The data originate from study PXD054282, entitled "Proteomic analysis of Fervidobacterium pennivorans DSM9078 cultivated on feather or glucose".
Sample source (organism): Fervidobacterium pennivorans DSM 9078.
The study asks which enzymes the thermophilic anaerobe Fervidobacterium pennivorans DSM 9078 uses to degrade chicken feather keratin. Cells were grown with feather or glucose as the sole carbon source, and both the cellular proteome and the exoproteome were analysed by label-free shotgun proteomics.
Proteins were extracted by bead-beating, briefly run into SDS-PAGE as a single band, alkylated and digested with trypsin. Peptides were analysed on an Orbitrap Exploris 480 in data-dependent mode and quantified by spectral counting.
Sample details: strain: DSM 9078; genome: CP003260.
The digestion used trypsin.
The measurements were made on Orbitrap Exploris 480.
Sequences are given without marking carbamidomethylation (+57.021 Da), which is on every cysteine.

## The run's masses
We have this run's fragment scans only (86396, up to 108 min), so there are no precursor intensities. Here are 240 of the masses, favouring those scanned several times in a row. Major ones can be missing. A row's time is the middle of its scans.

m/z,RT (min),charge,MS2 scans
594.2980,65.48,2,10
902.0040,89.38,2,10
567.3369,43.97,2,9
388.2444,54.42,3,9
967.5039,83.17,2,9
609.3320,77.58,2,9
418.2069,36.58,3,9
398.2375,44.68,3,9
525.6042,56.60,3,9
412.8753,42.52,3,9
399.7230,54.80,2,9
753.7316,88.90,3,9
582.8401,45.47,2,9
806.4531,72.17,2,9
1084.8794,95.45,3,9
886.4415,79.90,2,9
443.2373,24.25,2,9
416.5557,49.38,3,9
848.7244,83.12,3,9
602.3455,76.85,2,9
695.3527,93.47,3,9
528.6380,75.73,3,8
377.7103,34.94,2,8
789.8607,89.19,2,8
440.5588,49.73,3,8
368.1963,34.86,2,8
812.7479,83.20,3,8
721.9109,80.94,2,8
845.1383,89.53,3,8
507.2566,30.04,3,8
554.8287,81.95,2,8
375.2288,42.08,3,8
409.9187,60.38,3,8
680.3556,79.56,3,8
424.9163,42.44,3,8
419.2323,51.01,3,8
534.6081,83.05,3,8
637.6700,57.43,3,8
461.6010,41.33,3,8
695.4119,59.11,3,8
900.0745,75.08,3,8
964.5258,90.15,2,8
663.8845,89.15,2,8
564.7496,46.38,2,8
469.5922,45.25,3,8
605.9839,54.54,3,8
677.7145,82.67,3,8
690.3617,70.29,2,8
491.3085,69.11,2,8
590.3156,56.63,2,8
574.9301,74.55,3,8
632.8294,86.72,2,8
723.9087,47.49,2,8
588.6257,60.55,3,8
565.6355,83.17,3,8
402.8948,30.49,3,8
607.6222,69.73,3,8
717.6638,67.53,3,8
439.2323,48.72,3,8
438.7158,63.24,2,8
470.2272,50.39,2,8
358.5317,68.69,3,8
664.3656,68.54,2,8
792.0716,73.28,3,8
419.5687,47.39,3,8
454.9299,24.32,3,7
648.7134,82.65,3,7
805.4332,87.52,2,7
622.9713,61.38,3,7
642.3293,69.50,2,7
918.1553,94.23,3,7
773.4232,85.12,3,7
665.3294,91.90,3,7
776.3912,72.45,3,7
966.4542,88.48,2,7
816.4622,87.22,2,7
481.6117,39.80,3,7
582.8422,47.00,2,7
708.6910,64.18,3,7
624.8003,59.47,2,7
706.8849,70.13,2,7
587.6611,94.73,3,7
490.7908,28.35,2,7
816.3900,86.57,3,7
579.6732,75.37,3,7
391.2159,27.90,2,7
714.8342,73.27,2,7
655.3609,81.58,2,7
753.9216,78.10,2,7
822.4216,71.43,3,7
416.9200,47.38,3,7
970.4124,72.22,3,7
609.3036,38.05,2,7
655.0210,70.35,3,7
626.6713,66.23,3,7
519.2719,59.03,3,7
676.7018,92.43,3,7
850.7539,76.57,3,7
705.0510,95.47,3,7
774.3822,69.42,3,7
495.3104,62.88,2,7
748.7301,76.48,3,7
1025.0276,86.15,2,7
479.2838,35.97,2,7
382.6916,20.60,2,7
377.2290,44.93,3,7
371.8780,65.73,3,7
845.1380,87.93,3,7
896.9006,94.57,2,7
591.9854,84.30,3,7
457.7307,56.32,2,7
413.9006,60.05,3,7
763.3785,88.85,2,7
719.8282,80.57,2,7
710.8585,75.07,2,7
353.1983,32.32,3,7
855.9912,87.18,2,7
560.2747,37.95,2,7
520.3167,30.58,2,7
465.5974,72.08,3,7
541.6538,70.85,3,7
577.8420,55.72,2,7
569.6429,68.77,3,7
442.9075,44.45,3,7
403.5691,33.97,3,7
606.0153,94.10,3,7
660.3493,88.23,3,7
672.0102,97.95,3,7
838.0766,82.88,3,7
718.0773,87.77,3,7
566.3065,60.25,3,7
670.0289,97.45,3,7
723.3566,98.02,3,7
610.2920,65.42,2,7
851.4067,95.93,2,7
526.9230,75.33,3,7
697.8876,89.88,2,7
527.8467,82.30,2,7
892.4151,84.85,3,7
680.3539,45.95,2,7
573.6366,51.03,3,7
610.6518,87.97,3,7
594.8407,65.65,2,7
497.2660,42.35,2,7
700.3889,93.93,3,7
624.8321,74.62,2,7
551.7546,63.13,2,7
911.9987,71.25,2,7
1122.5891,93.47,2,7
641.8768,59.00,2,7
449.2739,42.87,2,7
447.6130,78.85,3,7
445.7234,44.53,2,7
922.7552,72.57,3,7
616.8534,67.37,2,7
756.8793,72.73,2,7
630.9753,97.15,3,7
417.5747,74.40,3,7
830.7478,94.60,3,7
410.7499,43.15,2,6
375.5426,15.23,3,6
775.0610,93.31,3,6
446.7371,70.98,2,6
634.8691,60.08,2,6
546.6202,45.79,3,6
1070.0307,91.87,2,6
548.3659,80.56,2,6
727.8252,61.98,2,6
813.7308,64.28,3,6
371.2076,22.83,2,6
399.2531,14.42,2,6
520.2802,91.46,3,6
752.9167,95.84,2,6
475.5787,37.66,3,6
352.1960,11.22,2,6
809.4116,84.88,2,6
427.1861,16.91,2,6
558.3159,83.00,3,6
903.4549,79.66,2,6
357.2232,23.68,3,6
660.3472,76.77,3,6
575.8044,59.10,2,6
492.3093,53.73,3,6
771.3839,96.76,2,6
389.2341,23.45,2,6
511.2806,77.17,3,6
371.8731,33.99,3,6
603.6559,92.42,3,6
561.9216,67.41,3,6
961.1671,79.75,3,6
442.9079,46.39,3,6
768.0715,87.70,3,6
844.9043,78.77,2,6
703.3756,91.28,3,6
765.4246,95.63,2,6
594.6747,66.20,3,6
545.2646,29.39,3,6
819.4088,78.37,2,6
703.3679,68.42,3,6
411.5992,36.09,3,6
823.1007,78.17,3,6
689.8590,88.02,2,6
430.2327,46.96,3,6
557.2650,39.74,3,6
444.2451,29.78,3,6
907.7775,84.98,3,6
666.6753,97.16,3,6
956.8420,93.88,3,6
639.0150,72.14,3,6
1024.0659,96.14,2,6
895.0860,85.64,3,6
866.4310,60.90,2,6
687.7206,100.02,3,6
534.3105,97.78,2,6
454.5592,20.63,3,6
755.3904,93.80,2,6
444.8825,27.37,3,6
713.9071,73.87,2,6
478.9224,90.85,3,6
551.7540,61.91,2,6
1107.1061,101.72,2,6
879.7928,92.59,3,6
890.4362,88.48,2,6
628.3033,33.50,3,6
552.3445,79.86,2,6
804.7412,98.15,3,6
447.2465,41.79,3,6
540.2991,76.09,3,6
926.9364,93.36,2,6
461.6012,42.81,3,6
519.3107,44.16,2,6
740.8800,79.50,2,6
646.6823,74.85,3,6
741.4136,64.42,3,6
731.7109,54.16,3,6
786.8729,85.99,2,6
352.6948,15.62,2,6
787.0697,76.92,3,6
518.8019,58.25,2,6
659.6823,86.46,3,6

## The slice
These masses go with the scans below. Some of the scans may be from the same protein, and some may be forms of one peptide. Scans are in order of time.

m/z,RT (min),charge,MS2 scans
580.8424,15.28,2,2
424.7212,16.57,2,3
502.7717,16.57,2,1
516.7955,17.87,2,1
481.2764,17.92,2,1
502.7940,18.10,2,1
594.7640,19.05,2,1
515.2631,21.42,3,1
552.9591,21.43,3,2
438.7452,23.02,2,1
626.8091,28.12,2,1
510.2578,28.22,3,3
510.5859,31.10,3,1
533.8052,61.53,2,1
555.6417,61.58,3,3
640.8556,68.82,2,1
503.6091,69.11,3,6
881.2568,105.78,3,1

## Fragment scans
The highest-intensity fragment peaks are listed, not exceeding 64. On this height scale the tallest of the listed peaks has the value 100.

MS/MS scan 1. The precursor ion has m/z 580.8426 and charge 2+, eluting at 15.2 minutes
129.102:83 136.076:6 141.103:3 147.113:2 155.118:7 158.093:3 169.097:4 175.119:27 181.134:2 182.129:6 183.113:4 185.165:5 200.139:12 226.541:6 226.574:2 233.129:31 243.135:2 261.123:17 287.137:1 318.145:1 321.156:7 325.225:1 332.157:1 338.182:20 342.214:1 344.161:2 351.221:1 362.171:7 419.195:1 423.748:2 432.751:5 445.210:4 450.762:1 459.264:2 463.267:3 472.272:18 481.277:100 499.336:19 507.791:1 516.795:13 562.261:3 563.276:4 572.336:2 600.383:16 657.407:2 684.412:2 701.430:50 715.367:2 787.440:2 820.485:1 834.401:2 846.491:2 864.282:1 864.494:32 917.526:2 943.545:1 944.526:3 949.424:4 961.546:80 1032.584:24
Shortlist:
1. KAPYTTPVKR (firm)
Protein: Probable glycine dehydrogenase (decarboxylating) subunit 2 (gcvPB, H9UCE6)
Peak identities: 136.076 is immonium Y, 141.103 is AP-CO internal, 158.093 is y1-NH3, 169.097 is AP internal, 175.119 is y1, 182.129 is b2-H2O, 183.113 is b2-NH3, 200.139 is b2, 233.129 is PY-CO internal, 261.123 is PY internal, 325.225 is PVK internal, 342.214 is y6-H2O(2+), 344.161 is PYT-H2O internal, 351.221 is y6(2+), 362.171 is PYT internal, 423.748 is y7-H2O(2+), 432.751 is y7(2+), 472.272 is y8-H2O(2+), 481.277 is y8(2+), 499.336 is y4, 507.791 is y9-H2O(2+), 516.795 is y9(2+), 572.336 is precursor-NH3(2+), 600.383 is y5, 701.430 is y6, 846.491 is y7-H2O, 864.494 is y7, 943.545 is y8-H2O, 944.526 is y8-NH3, 961.546 is y8, 1032.584 is y9

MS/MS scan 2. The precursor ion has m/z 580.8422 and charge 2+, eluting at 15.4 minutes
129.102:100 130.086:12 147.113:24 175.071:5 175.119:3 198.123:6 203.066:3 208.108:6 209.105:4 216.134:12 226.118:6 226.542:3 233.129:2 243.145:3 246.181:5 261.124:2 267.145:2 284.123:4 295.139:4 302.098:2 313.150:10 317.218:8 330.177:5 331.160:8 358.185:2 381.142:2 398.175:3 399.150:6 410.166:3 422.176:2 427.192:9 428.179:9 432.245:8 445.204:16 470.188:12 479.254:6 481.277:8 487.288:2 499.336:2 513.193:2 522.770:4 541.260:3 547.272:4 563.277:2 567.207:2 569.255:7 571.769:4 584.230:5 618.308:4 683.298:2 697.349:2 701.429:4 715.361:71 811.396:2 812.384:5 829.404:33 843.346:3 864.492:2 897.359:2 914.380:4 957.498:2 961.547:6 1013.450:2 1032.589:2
The same precursor as scan 1 and at about the same time. Recurring here: scan 1's y1, y4, y6, y7, y8, y8(2+) and y9.
Shortlist:
1. KAPYTTPVKR (good)
Protein: Probable glycine dehydrogenase (decarboxylating) subunit 2 (gcvPB, H9UCE6)
Peak identities: 175.119 is y1, 481.277 is y8(2+), 499.336 is y4, 701.429 is y6, 864.492 is y7, 961.547 is y8, 1032.589 is y9

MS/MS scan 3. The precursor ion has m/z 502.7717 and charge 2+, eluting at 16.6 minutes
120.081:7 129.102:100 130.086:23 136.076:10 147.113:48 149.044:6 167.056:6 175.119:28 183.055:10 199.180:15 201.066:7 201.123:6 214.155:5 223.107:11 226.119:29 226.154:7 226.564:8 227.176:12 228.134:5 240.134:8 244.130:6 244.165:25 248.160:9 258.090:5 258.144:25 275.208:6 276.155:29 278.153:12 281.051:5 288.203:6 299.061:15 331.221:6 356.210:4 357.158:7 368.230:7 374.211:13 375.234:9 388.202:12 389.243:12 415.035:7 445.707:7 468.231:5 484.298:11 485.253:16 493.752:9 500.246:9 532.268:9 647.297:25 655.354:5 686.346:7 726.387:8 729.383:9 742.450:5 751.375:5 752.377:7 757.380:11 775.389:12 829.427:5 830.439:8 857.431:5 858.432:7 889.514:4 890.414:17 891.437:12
Shortlist:
1. RLDDVSATK (fair)
Protein: Probable glycine dehydrogenase (decarboxylating) subunit 2 (gcvPB, H9UCE6), if the peptide is right
Peak identities: 129.102 is y1-H2O, 130.086 is y1-NH3, 147.113 is y1, 248.160 is y2, 500.246 is b4, 686.346 is b6, 729.383 is a7, 757.380 is b7, 830.439 is a8, 858.432 is b8

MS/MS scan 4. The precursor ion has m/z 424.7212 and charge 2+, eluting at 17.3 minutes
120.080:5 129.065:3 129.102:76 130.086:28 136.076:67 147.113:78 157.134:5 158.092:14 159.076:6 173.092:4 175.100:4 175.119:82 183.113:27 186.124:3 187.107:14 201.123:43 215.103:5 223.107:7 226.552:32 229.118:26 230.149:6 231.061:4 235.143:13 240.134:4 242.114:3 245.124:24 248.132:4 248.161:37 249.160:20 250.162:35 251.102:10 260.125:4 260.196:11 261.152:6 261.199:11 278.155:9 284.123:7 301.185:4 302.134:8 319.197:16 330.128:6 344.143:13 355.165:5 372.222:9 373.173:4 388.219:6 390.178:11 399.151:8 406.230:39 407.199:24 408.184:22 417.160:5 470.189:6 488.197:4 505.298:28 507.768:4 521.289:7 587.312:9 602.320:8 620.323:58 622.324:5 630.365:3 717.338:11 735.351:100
Shortlist:
1. LDDVSATK (firm)
Protein: Probable glycine dehydrogenase (decarboxylating) subunit 2 (gcvPB, H9UCE6)
Peak identities: 129.102 is y1-H2O, 130.086 is y1-NH3, 147.113 is y1, 159.076 is SA internal, 173.092 is AT internal, 187.107 is VS internal, 201.123 is a2, 215.103 is DV internal, 229.118 is b2, 230.149 is y2-H2O, 231.061 is DD internal, 242.114 is SAT-H2O internal, 248.161 is y2, 260.125 is SAT internal, 284.123 is DVS-H2O internal, 301.185 is y3-H2O, 302.134 is DVS internal, 319.197 is y3, 330.128 is DDV internal, 344.143 is b3, 373.173 is DVSA internal, 388.219 is y4-H2O, 406.230 is y4, 417.160 is DDVS internal, 505.298 is y5, 602.320 is y6-H2O, 620.323 is y6, 717.338 is y7-H2O, 735.351 is y7

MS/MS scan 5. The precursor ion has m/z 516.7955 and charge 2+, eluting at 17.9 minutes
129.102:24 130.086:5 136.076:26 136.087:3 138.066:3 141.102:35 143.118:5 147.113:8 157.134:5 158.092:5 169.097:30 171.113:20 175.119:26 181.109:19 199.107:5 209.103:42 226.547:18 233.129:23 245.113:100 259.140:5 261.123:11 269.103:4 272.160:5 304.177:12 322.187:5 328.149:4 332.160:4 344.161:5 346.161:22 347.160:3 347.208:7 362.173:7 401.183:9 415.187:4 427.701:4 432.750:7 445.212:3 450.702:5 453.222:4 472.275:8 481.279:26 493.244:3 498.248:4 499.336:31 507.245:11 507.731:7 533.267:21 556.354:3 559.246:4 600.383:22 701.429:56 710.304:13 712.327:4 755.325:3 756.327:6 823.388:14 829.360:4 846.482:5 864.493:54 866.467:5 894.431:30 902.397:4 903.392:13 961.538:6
Relative to scan 2, this peptide measures about 128.09 Da lighter. Recurring here: that scan's y1, y4, y6, y7, y8 and y8(2+).
Shortlist:
1. APYTTPVKR (firm)
Protein: Probable glycine dehydrogenase (decarboxylating) subunit 2 (gcvPB, H9UCE6)
Peak identities: 136.076 is immonium Y, 141.102 is a2, 158.092 is y1-NH3, 169.097 is b2, 175.119 is y1, 332.160 is b3, 344.161 is PYT-H2O internal, 362.173 is PYT internal, 432.750 is y7(2+), 472.275 is y8-H2O(2+), 481.279 is y8(2+), 499.336 is y4, 600.383 is y5, 701.429 is y6, 846.482 is y7-H2O, 864.493 is y7, 961.538 is y8

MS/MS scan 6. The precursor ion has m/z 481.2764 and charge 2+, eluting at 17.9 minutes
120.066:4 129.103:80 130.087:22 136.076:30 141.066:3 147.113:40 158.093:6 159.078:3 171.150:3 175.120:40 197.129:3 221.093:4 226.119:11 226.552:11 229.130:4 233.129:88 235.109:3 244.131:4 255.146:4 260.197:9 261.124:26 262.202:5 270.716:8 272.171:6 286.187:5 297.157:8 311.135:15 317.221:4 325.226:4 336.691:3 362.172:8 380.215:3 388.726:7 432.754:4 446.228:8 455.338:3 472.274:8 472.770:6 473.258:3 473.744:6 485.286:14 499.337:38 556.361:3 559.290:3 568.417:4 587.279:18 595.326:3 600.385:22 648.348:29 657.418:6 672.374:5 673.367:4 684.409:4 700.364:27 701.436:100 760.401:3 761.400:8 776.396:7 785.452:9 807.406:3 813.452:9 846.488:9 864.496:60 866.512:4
Relative to scan 5, the neutral mass is about 71.04 Da lighter. Recurring here: that scan's y1, y4, y5, y6, y7 and y7(2+). Shifted by that mass: scan 5's b3 to 261.124 (b2 here).
Shortlist:
1. PYTTPVKR (firm)
Protein: Probable glycine dehydrogenase (decarboxylating) subunit 2 (gcvPB, H9UCE6)
Peak identities: 136.076 is immonium Y, 158.093 is y1-NH3, 175.120 is y1, 197.129 is PV internal, 233.129 is a2, 261.124 is b2, 286.187 is y2-NH3, 325.226 is PVK internal, 362.172 is b3, 432.754 is y7(2+), 472.274 is precursor-H2O(2+), 472.770 is precursor-NH3(2+), 499.337 is y4, 600.385 is y5, 684.409 is y6-NH3, 701.436 is y6, 846.488 is y7-H2O, 864.496 is y7

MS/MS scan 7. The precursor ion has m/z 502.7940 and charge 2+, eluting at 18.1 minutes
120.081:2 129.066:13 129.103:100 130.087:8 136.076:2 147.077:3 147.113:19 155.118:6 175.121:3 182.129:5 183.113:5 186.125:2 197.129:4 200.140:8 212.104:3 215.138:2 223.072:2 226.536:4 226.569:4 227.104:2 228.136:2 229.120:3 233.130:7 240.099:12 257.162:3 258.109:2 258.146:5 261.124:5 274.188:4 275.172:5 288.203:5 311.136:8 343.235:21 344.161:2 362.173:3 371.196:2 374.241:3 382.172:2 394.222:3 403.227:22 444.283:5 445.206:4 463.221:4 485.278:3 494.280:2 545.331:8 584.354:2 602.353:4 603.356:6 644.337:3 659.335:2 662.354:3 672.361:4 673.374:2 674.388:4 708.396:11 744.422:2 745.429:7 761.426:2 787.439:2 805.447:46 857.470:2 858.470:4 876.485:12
Against scan 2, this peptide measures about 156.10 Da lighter. Shifted by that mass, divided by the ion's charge: that scan's y4 to 343.235 (y3 here), y6 to 545.331 (y5 here), y7 to 708.396 (y6 here), y8 to 805.447 (y7 here), y8(2+) to 403.227 (y7(2+) here).
Shortlist:
1. KAPYTTPVK (firm)
Protein: Probable glycine dehydrogenase (decarboxylating) subunit 2 (gcvPB, H9UCE6)
Peak identities: 129.103 is y1-H2O, 130.087 is y1-NH3, 136.076 is immonium Y, 147.113 is y1, 182.129 is b2-H2O, 183.113 is b2-NH3, 197.129 is PV internal, 200.140 is b2, 233.130 is PY-CO internal, 261.124 is PY internal, 343.235 is y3, 344.161 is PYT-H2O internal, 362.173 is PYT internal, 394.222 is y7-H2O(2+), 403.227 is y7(2+), 444.283 is y4, 463.221 is PYTT internal, 494.280 is precursor-NH3(2+), 545.331 is y5, 644.337 is b6-H2O, 662.354 is b6, 708.396 is y6, 787.439 is y7-H2O, 805.447 is y7, 858.470 is b8, 876.485 is y8

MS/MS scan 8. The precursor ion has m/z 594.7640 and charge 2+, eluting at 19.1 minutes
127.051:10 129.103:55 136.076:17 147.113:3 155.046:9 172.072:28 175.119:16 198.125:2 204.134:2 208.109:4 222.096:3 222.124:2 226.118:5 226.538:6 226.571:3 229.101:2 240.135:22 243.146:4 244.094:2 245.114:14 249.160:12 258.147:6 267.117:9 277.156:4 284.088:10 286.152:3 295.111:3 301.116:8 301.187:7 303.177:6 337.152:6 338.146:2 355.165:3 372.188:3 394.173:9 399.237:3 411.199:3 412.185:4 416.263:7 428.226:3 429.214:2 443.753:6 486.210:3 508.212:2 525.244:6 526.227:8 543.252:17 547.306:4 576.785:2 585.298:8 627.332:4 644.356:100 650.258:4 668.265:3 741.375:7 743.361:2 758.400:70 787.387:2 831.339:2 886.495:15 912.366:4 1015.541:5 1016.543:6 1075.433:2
Shortlist: no confident match

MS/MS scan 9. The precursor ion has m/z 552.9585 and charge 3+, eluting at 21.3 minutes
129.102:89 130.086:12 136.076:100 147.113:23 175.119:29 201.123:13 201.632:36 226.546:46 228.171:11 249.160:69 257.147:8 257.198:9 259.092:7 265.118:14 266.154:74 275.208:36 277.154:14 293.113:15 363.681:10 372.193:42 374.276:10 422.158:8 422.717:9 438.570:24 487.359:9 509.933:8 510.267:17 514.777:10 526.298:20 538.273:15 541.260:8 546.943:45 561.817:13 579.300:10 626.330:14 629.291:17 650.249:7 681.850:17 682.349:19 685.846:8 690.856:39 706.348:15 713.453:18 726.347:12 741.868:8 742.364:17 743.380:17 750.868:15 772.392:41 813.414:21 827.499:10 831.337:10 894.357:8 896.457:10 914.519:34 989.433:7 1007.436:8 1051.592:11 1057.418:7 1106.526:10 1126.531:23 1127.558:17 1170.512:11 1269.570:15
Shortlist:
1. IYEEAHSNPELVKK (firm)
Protein: Probable glycine dehydrogenase (decarboxylating) subunit 2 (gcvPB, H9UCE6)
Peak identities: 129.102 is y1-H2O, 130.086 is y1-NH3, 136.076 is immonium Y, 147.113 is y1, 249.160 is a2, 257.198 is y2-H2O, 275.208 is y2, 277.154 is b2, 374.276 is y3, 422.158 is YEE internal, 487.359 is y4, 526.298 is y9(2+), 561.817 is y10(2+), 626.330 is y11(2+), 681.850 is y12-H2O(2+), 682.349 is y12-NH3(2+), 690.856 is y12(2+), 713.453 is y6, 772.392 is y13(2+), 827.499 is y7, 1051.592 is y9, 1170.512 is b10
Likely also present: EVDREIATPDEARR, 3+, precursor 552.95. Ions: 175.119 is y1, 629.291 is b5, 743.380 is y6, 813.414 is b7, 1126.531 is b10

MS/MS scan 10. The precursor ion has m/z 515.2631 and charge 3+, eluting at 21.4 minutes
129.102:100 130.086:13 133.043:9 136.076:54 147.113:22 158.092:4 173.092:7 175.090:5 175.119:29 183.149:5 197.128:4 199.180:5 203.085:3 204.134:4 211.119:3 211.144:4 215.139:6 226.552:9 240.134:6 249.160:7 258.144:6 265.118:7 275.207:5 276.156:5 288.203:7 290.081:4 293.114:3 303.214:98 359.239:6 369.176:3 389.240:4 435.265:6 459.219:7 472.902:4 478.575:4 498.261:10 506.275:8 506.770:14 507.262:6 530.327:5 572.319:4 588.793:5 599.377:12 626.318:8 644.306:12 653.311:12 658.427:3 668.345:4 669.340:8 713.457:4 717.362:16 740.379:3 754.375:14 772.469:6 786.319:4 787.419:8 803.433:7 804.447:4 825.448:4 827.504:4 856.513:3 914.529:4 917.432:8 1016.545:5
Against scan 9, the neutral mass is about 113.09 Da lighter. Shared peaks include scan 9's y1, y2, y6 and y7.
Shortlist:
1. YEEAHSNPELVKK (good)
Protein: Probable glycine dehydrogenase (decarboxylating) subunit 2 (gcvPB, H9UCE6)
Peak identities: 129.102 is y1-H2O, 130.086 is y1-NH3, 136.076 is immonium Y, 147.113 is y1, 265.118 is a2, 275.207 is y2, 293.114 is b2, 599.377 is y5-NH3, 713.457 is y6, 827.504 is y7, 914.529 is y8

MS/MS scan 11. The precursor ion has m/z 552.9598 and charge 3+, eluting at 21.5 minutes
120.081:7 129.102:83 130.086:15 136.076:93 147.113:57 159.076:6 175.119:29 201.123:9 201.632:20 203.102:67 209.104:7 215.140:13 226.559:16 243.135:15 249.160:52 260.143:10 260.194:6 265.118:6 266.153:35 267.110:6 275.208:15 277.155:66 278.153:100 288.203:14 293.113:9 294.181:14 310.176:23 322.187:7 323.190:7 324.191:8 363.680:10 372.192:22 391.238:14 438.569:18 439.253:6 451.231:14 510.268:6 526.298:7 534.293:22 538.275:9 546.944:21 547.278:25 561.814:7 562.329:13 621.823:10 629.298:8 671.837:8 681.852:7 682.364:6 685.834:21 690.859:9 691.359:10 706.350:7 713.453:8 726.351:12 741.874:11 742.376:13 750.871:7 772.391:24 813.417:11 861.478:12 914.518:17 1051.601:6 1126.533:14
The same precursor as scan 9 and at about the same time. Recurring here: that scan's b2, y1, y2, y6, y9(2+), y10(2+), y12(2+) and y13(2+).
Shortlist:
1. IYEEAHSNPELVKK (firm)
Protein: Probable glycine dehydrogenase (decarboxylating) subunit 2 (gcvPB, H9UCE6)
Peak identities: 129.102 is y1-H2O, 130.086 is y1-NH3, 136.076 is immonium Y, 147.113 is y1, 249.160 is a2, 275.208 is y2, 277.155 is b2, 439.253 is PELV internal, 526.298 is y9(2+), 547.278 is precursor-NH3(3+), 561.814 is y10(2+), 681.852 is y12-H2O(2+), 690.859 is y12(2+), 691.359 is y12(2+) M+1, 713.453 is y6, 772.391 is y13(2+)

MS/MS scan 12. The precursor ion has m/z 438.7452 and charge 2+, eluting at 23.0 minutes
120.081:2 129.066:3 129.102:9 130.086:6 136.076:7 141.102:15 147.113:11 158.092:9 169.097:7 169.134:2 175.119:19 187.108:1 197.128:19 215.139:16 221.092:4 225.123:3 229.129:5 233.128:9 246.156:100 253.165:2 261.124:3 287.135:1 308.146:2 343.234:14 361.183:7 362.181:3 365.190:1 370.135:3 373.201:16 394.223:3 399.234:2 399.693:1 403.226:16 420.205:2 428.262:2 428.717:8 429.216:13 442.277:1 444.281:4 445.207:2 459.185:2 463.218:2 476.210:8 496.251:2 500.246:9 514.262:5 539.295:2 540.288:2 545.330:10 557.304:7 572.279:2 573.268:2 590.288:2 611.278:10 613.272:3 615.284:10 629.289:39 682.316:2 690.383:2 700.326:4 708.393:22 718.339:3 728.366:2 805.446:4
Compared with scan 7, this peptide measures about 128.10 Da lighter. Shared peaks include that scan's y1, y3, y4, y5, y6, y7 and y7(2+).
Shortlist:
1. APYTTPVK (firm)
Protein: Probable glycine dehydrogenase (decarboxylating) subunit 2 (gcvPB, H9UCE6)
Peak identities: 129.102 is y1-H2O, 130.086 is y1-NH3, 136.076 is immonium Y, 141.102 is a2, 147.113 is y1, 169.097 is b2, 343.234 is y3, 394.223 is y7-H2O(2+), 403.226 is y7(2+), 444.281 is y4, 463.218 is PYTT internal, 545.330 is y5, 690.383 is y6-H2O, 708.393 is y6, 805.446 is y7

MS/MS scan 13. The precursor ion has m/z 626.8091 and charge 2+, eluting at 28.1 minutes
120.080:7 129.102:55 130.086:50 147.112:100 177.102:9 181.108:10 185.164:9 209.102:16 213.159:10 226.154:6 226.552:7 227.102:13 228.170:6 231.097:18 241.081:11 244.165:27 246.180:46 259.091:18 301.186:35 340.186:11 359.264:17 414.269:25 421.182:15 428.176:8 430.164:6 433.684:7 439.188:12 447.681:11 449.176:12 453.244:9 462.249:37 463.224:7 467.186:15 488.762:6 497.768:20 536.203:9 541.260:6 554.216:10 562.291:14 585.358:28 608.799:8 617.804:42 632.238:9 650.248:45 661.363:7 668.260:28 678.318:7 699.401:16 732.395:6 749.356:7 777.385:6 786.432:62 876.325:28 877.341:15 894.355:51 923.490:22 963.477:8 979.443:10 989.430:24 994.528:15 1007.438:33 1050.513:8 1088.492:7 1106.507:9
Shortlist:
1. EEAHSNPELVK (firm)
Protein: Probable glycine dehydrogenase (decarboxylating) subunit 2 (gcvPB, H9UCE6)
Peak identities: 129.102 is y1-H2O, 130.086 is y1-NH3, 147.112 is y1, 181.108 is AH-CO internal, 185.164 is LV-CO internal, 209.102 is AH internal, 213.159 is LV internal, 227.102 is PE internal, 228.170 is y2-H2O, 231.097 is a2, 241.081 is b2-H2O, 246.180 is y2, 259.091 is b2, 340.186 is PEL internal, 359.264 is y3, 428.176 is SNPE internal, 439.188 is a4, 447.681 is b8(2+), 449.176 is b4-H2O, 453.244 is y8-H2O(2+), 462.249 is y8(2+), 467.186 is b4, 488.762 is y9-H2O(2+), 497.768 is y9(2+), 536.203 is b5-H2O, 554.216 is b5, 562.291 is y10(2+), 585.358 is y5, 617.804 is precursor-H2O(2+), 650.248 is b6-H2O, 668.260 is b6, 699.401 is y6, 786.432 is y7, 894.355 is b8, 923.490 is y8, 979.443 is a9, 989.430 is b9-H2O, 994.528 is y9, 1007.438 is b9, 1088.492 is b10-H2O, 1106.507 is b10

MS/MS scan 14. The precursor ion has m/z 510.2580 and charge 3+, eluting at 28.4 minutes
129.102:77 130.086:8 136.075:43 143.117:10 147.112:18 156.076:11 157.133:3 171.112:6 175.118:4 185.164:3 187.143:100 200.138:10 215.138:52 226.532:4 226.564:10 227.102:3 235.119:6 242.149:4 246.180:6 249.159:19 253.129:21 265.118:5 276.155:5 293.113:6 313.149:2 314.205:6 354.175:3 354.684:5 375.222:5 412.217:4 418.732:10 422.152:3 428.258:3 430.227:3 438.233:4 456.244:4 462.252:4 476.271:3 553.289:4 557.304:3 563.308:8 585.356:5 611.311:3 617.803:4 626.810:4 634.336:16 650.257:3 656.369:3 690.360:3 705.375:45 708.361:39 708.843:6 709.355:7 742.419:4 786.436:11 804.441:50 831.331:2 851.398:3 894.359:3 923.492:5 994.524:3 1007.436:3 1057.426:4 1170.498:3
Against scan 9, the neutral mass is about 128.10 Da lighter. Shared peaks include scan 9's b10 and y1. Moved by the same mass, divided by the ion's charge: scan 9's y3 to 246.180 (y2 here), y6 to 585.356 (y5 here), y9 to 923.492 (y8 here), y9(2+) to 462.252 (y8(2+) here), y12(2+) to 626.810 (y11(2+) here).
Shortlist:
1. IYEEAHSNPELVK (firm)
Protein: Probable glycine dehydrogenase (decarboxylating) subunit 2 (gcvPB, H9UCE6)
Peak identities: 129.102 is y1-H2O, 130.086 is y1-NH3, 136.075 is immonium Y, 147.112 is y1, 246.180 is y2, 249.159 is a2, 462.252 is y8(2+), 553.289 is y10-H2O(2+), 585.356 is y5, 617.803 is y11-H2O(2+), 626.810 is y11(2+), 786.436 is y7, 923.492 is y8, 994.524 is y9, 1170.498 is b10
Likely also present: TLVAASTVEK, 2+, precursor 509.79. Ions: 215.138 is b2, 276.155 is y2, 314.205 is b3, 375.222 is y3, 476.271 is y4, 634.336 is y6, 705.375 is y7, 804.441 is y8

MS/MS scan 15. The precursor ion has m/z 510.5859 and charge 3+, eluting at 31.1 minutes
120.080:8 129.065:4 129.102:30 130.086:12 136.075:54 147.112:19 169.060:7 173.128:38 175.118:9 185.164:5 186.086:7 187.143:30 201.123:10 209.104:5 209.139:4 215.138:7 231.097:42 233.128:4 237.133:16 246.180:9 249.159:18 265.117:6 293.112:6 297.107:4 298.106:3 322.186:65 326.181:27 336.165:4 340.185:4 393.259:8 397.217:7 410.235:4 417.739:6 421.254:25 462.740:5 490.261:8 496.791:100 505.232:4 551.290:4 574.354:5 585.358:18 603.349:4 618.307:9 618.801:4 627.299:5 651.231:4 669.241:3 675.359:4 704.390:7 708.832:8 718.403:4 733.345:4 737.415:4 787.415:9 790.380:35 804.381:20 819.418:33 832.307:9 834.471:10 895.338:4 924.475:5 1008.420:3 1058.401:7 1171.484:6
Relative to scan 14, the neutral mass is about 0.98 Da heavier. Recurring here: that scan's y1, y2 and y5. Shifted by that mass, divided by the ion's charge: that scan's b10 to 1171.484, y7 to 787.415, y8 to 924.475, y8(2+) to 462.740, y11(2+) to 627.299.
Shortlist:
1. IYEEAHSN(+0.98)PELVK (good)
Protein: Probable glycine dehydrogenase (decarboxylating) subunit 2 (gcvPB, H9UCE6)
Peak identities: 129.102 is y1-H2O, 130.086 is y1-NH3, 136.075 is immonium Y, 147.112 is y1, 246.180 is y2, 249.159 is a2, 340.185 is PEL internal, 462.740 is y8(2+), 585.358 is y5, 627.299 is y11(2+), 708.832 is y12(2+), 787.415 is y7, 924.475 is y8, 1171.484 is b10

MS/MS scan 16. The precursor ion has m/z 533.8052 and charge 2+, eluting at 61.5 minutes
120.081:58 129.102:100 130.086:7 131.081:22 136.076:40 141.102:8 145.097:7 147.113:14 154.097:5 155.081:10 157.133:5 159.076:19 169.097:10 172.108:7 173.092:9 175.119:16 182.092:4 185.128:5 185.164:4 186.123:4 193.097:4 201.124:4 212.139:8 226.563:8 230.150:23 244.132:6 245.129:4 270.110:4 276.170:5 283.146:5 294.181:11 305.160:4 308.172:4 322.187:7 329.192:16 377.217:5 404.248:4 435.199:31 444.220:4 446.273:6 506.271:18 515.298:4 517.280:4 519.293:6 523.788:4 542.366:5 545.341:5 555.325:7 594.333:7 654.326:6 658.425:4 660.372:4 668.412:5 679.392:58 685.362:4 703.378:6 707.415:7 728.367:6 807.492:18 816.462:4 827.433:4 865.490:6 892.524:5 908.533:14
Shortlist:
1. SATKFPIFR (firm)
Protein: Probable glycine dehydrogenase (decarboxylating) subunit 2 (gcvPB, H9UCE6)
Peak identities: 120.081 is immonium F, 131.081 is a2, 159.076 is b2, 175.119 is y1, 305.160 is y2-NH3, 322.187 is y2, 377.217 is TKF internal, 404.248 is y6(2+), 515.298 is y4-NH3, 517.280 is b5-H2O, 679.392 is y5, 807.492 is y6, 908.533 is y7

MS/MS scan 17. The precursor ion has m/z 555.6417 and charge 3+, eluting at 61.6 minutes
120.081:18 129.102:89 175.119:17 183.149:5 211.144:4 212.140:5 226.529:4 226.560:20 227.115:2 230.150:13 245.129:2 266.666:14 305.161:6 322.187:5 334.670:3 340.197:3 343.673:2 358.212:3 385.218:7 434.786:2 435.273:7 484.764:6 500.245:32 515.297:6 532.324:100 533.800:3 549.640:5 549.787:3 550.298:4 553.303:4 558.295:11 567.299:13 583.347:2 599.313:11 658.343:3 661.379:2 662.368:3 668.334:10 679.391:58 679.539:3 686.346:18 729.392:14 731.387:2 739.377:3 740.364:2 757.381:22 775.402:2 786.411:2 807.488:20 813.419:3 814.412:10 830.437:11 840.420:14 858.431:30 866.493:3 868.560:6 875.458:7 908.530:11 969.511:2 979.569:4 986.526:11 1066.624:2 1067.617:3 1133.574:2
Compared with scan 16, the neutral mass is about 598.31 Da heavier. Recurring here: scan 16's y1, y2, y5, y6 and y7. Moved by the same mass: that scan's b2 to 757.381 (b7 here).
Shortlist:
1. RLDDVSATKFPIFR (firm)
Protein: Probable glycine dehydrogenase (decarboxylating) subunit 2 (gcvPB, H9UCE6)
Peak identities: 120.081 is immonium F, 175.119 is y1, 183.149 is PI-CO internal, 211.144 is PI internal, 212.140 is TK-H2O internal, 230.150 is TK internal, 245.129 is FP internal, 266.666 is y4(2+), 305.161 is y2-NH3, 322.187 is y2, 334.670 is b6-H2O(2+), 340.197 is y5(2+), 343.673 is b6(2+), 358.212 is FPI internal, 385.218 is b3, 435.273 is y3, 484.764 is b9-H2O(2+), 500.245 is b4, 515.297 is y4-NH3, 532.324 is y4, 533.800 is y9(2+), 549.640 is precursor-H2O(3+), 558.295 is b10-H2O(2+), 567.299 is b10(2+), 599.313 is b5, 662.368 is y5-NH3, 668.334 is b6-H2O, 679.391 is y5, 686.346 is b6, 729.392 is a7, 739.377 is b7-H2O, 757.381 is b7, 807.488 is y6, 830.437 is a8, 840.420 is b8-H2O, 858.431 is b8, 908.530 is y7, 979.569 is y8, 986.526 is b9

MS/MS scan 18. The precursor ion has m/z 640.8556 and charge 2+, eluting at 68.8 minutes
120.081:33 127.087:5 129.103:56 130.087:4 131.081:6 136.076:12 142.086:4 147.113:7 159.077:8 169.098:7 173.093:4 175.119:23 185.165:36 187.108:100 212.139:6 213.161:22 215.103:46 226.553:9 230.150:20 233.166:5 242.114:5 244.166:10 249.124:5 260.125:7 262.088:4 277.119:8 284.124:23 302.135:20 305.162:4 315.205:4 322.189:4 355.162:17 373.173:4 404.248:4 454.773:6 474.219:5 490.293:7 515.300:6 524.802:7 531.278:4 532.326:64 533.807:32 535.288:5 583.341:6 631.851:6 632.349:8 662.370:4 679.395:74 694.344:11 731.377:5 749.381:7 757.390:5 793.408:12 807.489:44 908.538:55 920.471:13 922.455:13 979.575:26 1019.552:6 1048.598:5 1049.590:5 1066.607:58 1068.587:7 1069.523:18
Compared with scan 16, the neutral mass is about 214.10 Da heavier. Recurring here: scan 16's y1, y2, y5, y6, y6(2+) and y7. Moved by the same mass: that scan's b2 to 373.173 (b4 here).
Shortlist:
1. DVSATKFPIFR (firm)
Protein: Probable glycine dehydrogenase (decarboxylating) subunit 2 (gcvPB, H9UCE6)
Peak identities: 120.081 is immonium F, 131.081 is SA-CO internal, 159.077 is SA internal, 173.093 is AT internal, 175.119 is y1, 187.108 is a2, 212.139 is TK-H2O internal, 215.103 is b2, 230.150 is TK internal, 242.114 is SAT-H2O internal, 260.125 is SAT internal, 284.124 is b3-H2O, 302.135 is b3, 305.162 is y2-NH3, 322.189 is y2, 355.162 is b4-H2O, 373.173 is b4, 404.248 is y6(2+), 454.773 is y7(2+), 474.219 is b5, 490.293 is y8(2+), 515.300 is y4-NH3, 524.802 is y9-H2O(2+), 532.326 is y4, 533.807 is y9(2+), 583.341 is y10(2+), 631.851 is precursor-H2O(2+), 632.349 is precursor-H2O(2+) M+1, 662.370 is y5-NH3, 679.395 is y5, 731.377 is b7-H2O, 749.381 is b7, 807.489 is y6, 908.538 is y7, 979.575 is y8, 1048.598 is y9-H2O, 1049.590 is y9-NH3, 1066.607 is y9

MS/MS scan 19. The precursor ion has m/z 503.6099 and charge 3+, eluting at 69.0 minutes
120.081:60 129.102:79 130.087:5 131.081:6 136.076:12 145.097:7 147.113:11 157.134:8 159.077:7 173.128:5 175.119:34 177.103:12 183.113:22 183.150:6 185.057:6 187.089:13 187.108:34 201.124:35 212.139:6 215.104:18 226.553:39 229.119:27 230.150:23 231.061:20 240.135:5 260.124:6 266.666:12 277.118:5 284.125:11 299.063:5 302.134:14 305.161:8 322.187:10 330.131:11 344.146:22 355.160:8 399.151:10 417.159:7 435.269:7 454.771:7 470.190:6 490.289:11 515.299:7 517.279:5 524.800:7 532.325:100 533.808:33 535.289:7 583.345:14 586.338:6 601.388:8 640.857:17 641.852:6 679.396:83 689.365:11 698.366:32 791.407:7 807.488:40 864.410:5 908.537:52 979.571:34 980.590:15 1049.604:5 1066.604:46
Against scan 17, the neutral mass is about 156.10 Da lighter. Shared peaks include that scan's y3, y4, y4(2+), y5, y6, y7, y8 and y9(2+). Moved by the same mass: scan 17's b3 to 229.119 (b2 here), b4 to 344.146 (b3 here).
Shortlist:
1. LDDVSATKFPIFR (firm)
Protein: Probable glycine dehydrogenase (decarboxylating) subunit 2 (gcvPB, H9UCE6)
Peak identities: 120.081 is immonium F, 131.081 is SA-CO internal, 159.077 is SA internal, 175.119 is y1, 187.108 is VS internal, 201.124 is a2, 212.139 is TK-H2O internal, 215.104 is DV internal, 229.119 is b2, 230.150 is TK internal, 231.061 is DD internal, 260.124 is SAT internal, 266.666 is y4(2+), 284.125 is DVS-H2O internal, 302.134 is DVS internal, 305.161 is y2-NH3, 322.187 is y2, 330.131 is DDV internal, 344.146 is b3, 417.159 is DDVS internal, 435.269 is y3, 454.771 is y7(2+), 490.289 is y8(2+), 515.299 is y4-NH3, 524.800 is y9-H2O(2+), 532.325 is y4, 533.808 is y9(2+), 583.345 is y10(2+), 640.857 is y11(2+), 679.396 is y5, 689.365 is y12-H2O(2+), 698.366 is y12(2+), 807.488 is y6, 908.537 is y7, 979.571 is y8, 1066.604 is y9

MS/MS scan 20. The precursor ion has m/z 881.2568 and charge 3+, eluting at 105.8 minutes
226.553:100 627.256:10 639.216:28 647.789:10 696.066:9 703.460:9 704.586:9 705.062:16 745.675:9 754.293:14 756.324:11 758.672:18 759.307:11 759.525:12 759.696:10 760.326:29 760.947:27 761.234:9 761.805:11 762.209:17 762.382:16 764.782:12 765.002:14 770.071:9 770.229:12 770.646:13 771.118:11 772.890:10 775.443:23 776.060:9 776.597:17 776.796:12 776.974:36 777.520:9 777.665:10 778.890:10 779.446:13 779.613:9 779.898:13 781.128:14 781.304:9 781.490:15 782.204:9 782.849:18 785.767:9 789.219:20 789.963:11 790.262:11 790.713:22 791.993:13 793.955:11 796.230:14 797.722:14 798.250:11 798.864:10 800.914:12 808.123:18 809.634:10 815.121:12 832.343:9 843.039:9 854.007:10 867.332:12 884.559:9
Shortlist: none found

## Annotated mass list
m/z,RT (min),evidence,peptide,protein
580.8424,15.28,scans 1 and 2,KAPYTTPVKR,gcvPB
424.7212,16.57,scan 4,LDDVSATK,gcvPB
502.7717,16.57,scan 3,RLDDVSATK (uncertain),"gcvPB, if the peptide is right"
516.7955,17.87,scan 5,APYTTPVKR,gcvPB
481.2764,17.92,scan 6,PYTTPVKR,gcvPB
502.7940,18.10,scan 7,KAPYTTPVK,gcvPB
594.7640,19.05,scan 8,no label,-
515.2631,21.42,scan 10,YEEAHSNPELVKK,gcvPB
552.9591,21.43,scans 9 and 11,IYEEAHSNPELVKK,gcvPB
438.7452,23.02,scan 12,APYTTPVK,gcvPB
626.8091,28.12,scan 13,EEAHSNPELVK,gcvPB
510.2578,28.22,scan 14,IYEEAHSNPELVK,gcvPB
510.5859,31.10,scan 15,IYEEAHSN(+0.98)PELVK,gcvPB
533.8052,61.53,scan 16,SATKFPIFR,gcvPB
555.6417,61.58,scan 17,RLDDVSATKFPIFR,gcvPB
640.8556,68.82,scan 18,DVSATKFPIFR,gcvPB
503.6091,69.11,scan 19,LDDVSATKFPIFR,gcvPB
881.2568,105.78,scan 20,no label,-

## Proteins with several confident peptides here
- Scans 1, 2, 4, 5, 6, 7, 9, 10, 11, 12, 13, 14, 15, 16, 17, 18 and 19: 14 peptides of Probable glycine dehydrogenase (decarboxylating) subunit 2 (gcvPB, H9UCE6). These scans cover residues 439-474 of its 477 residues. Scan 3 may belong here too.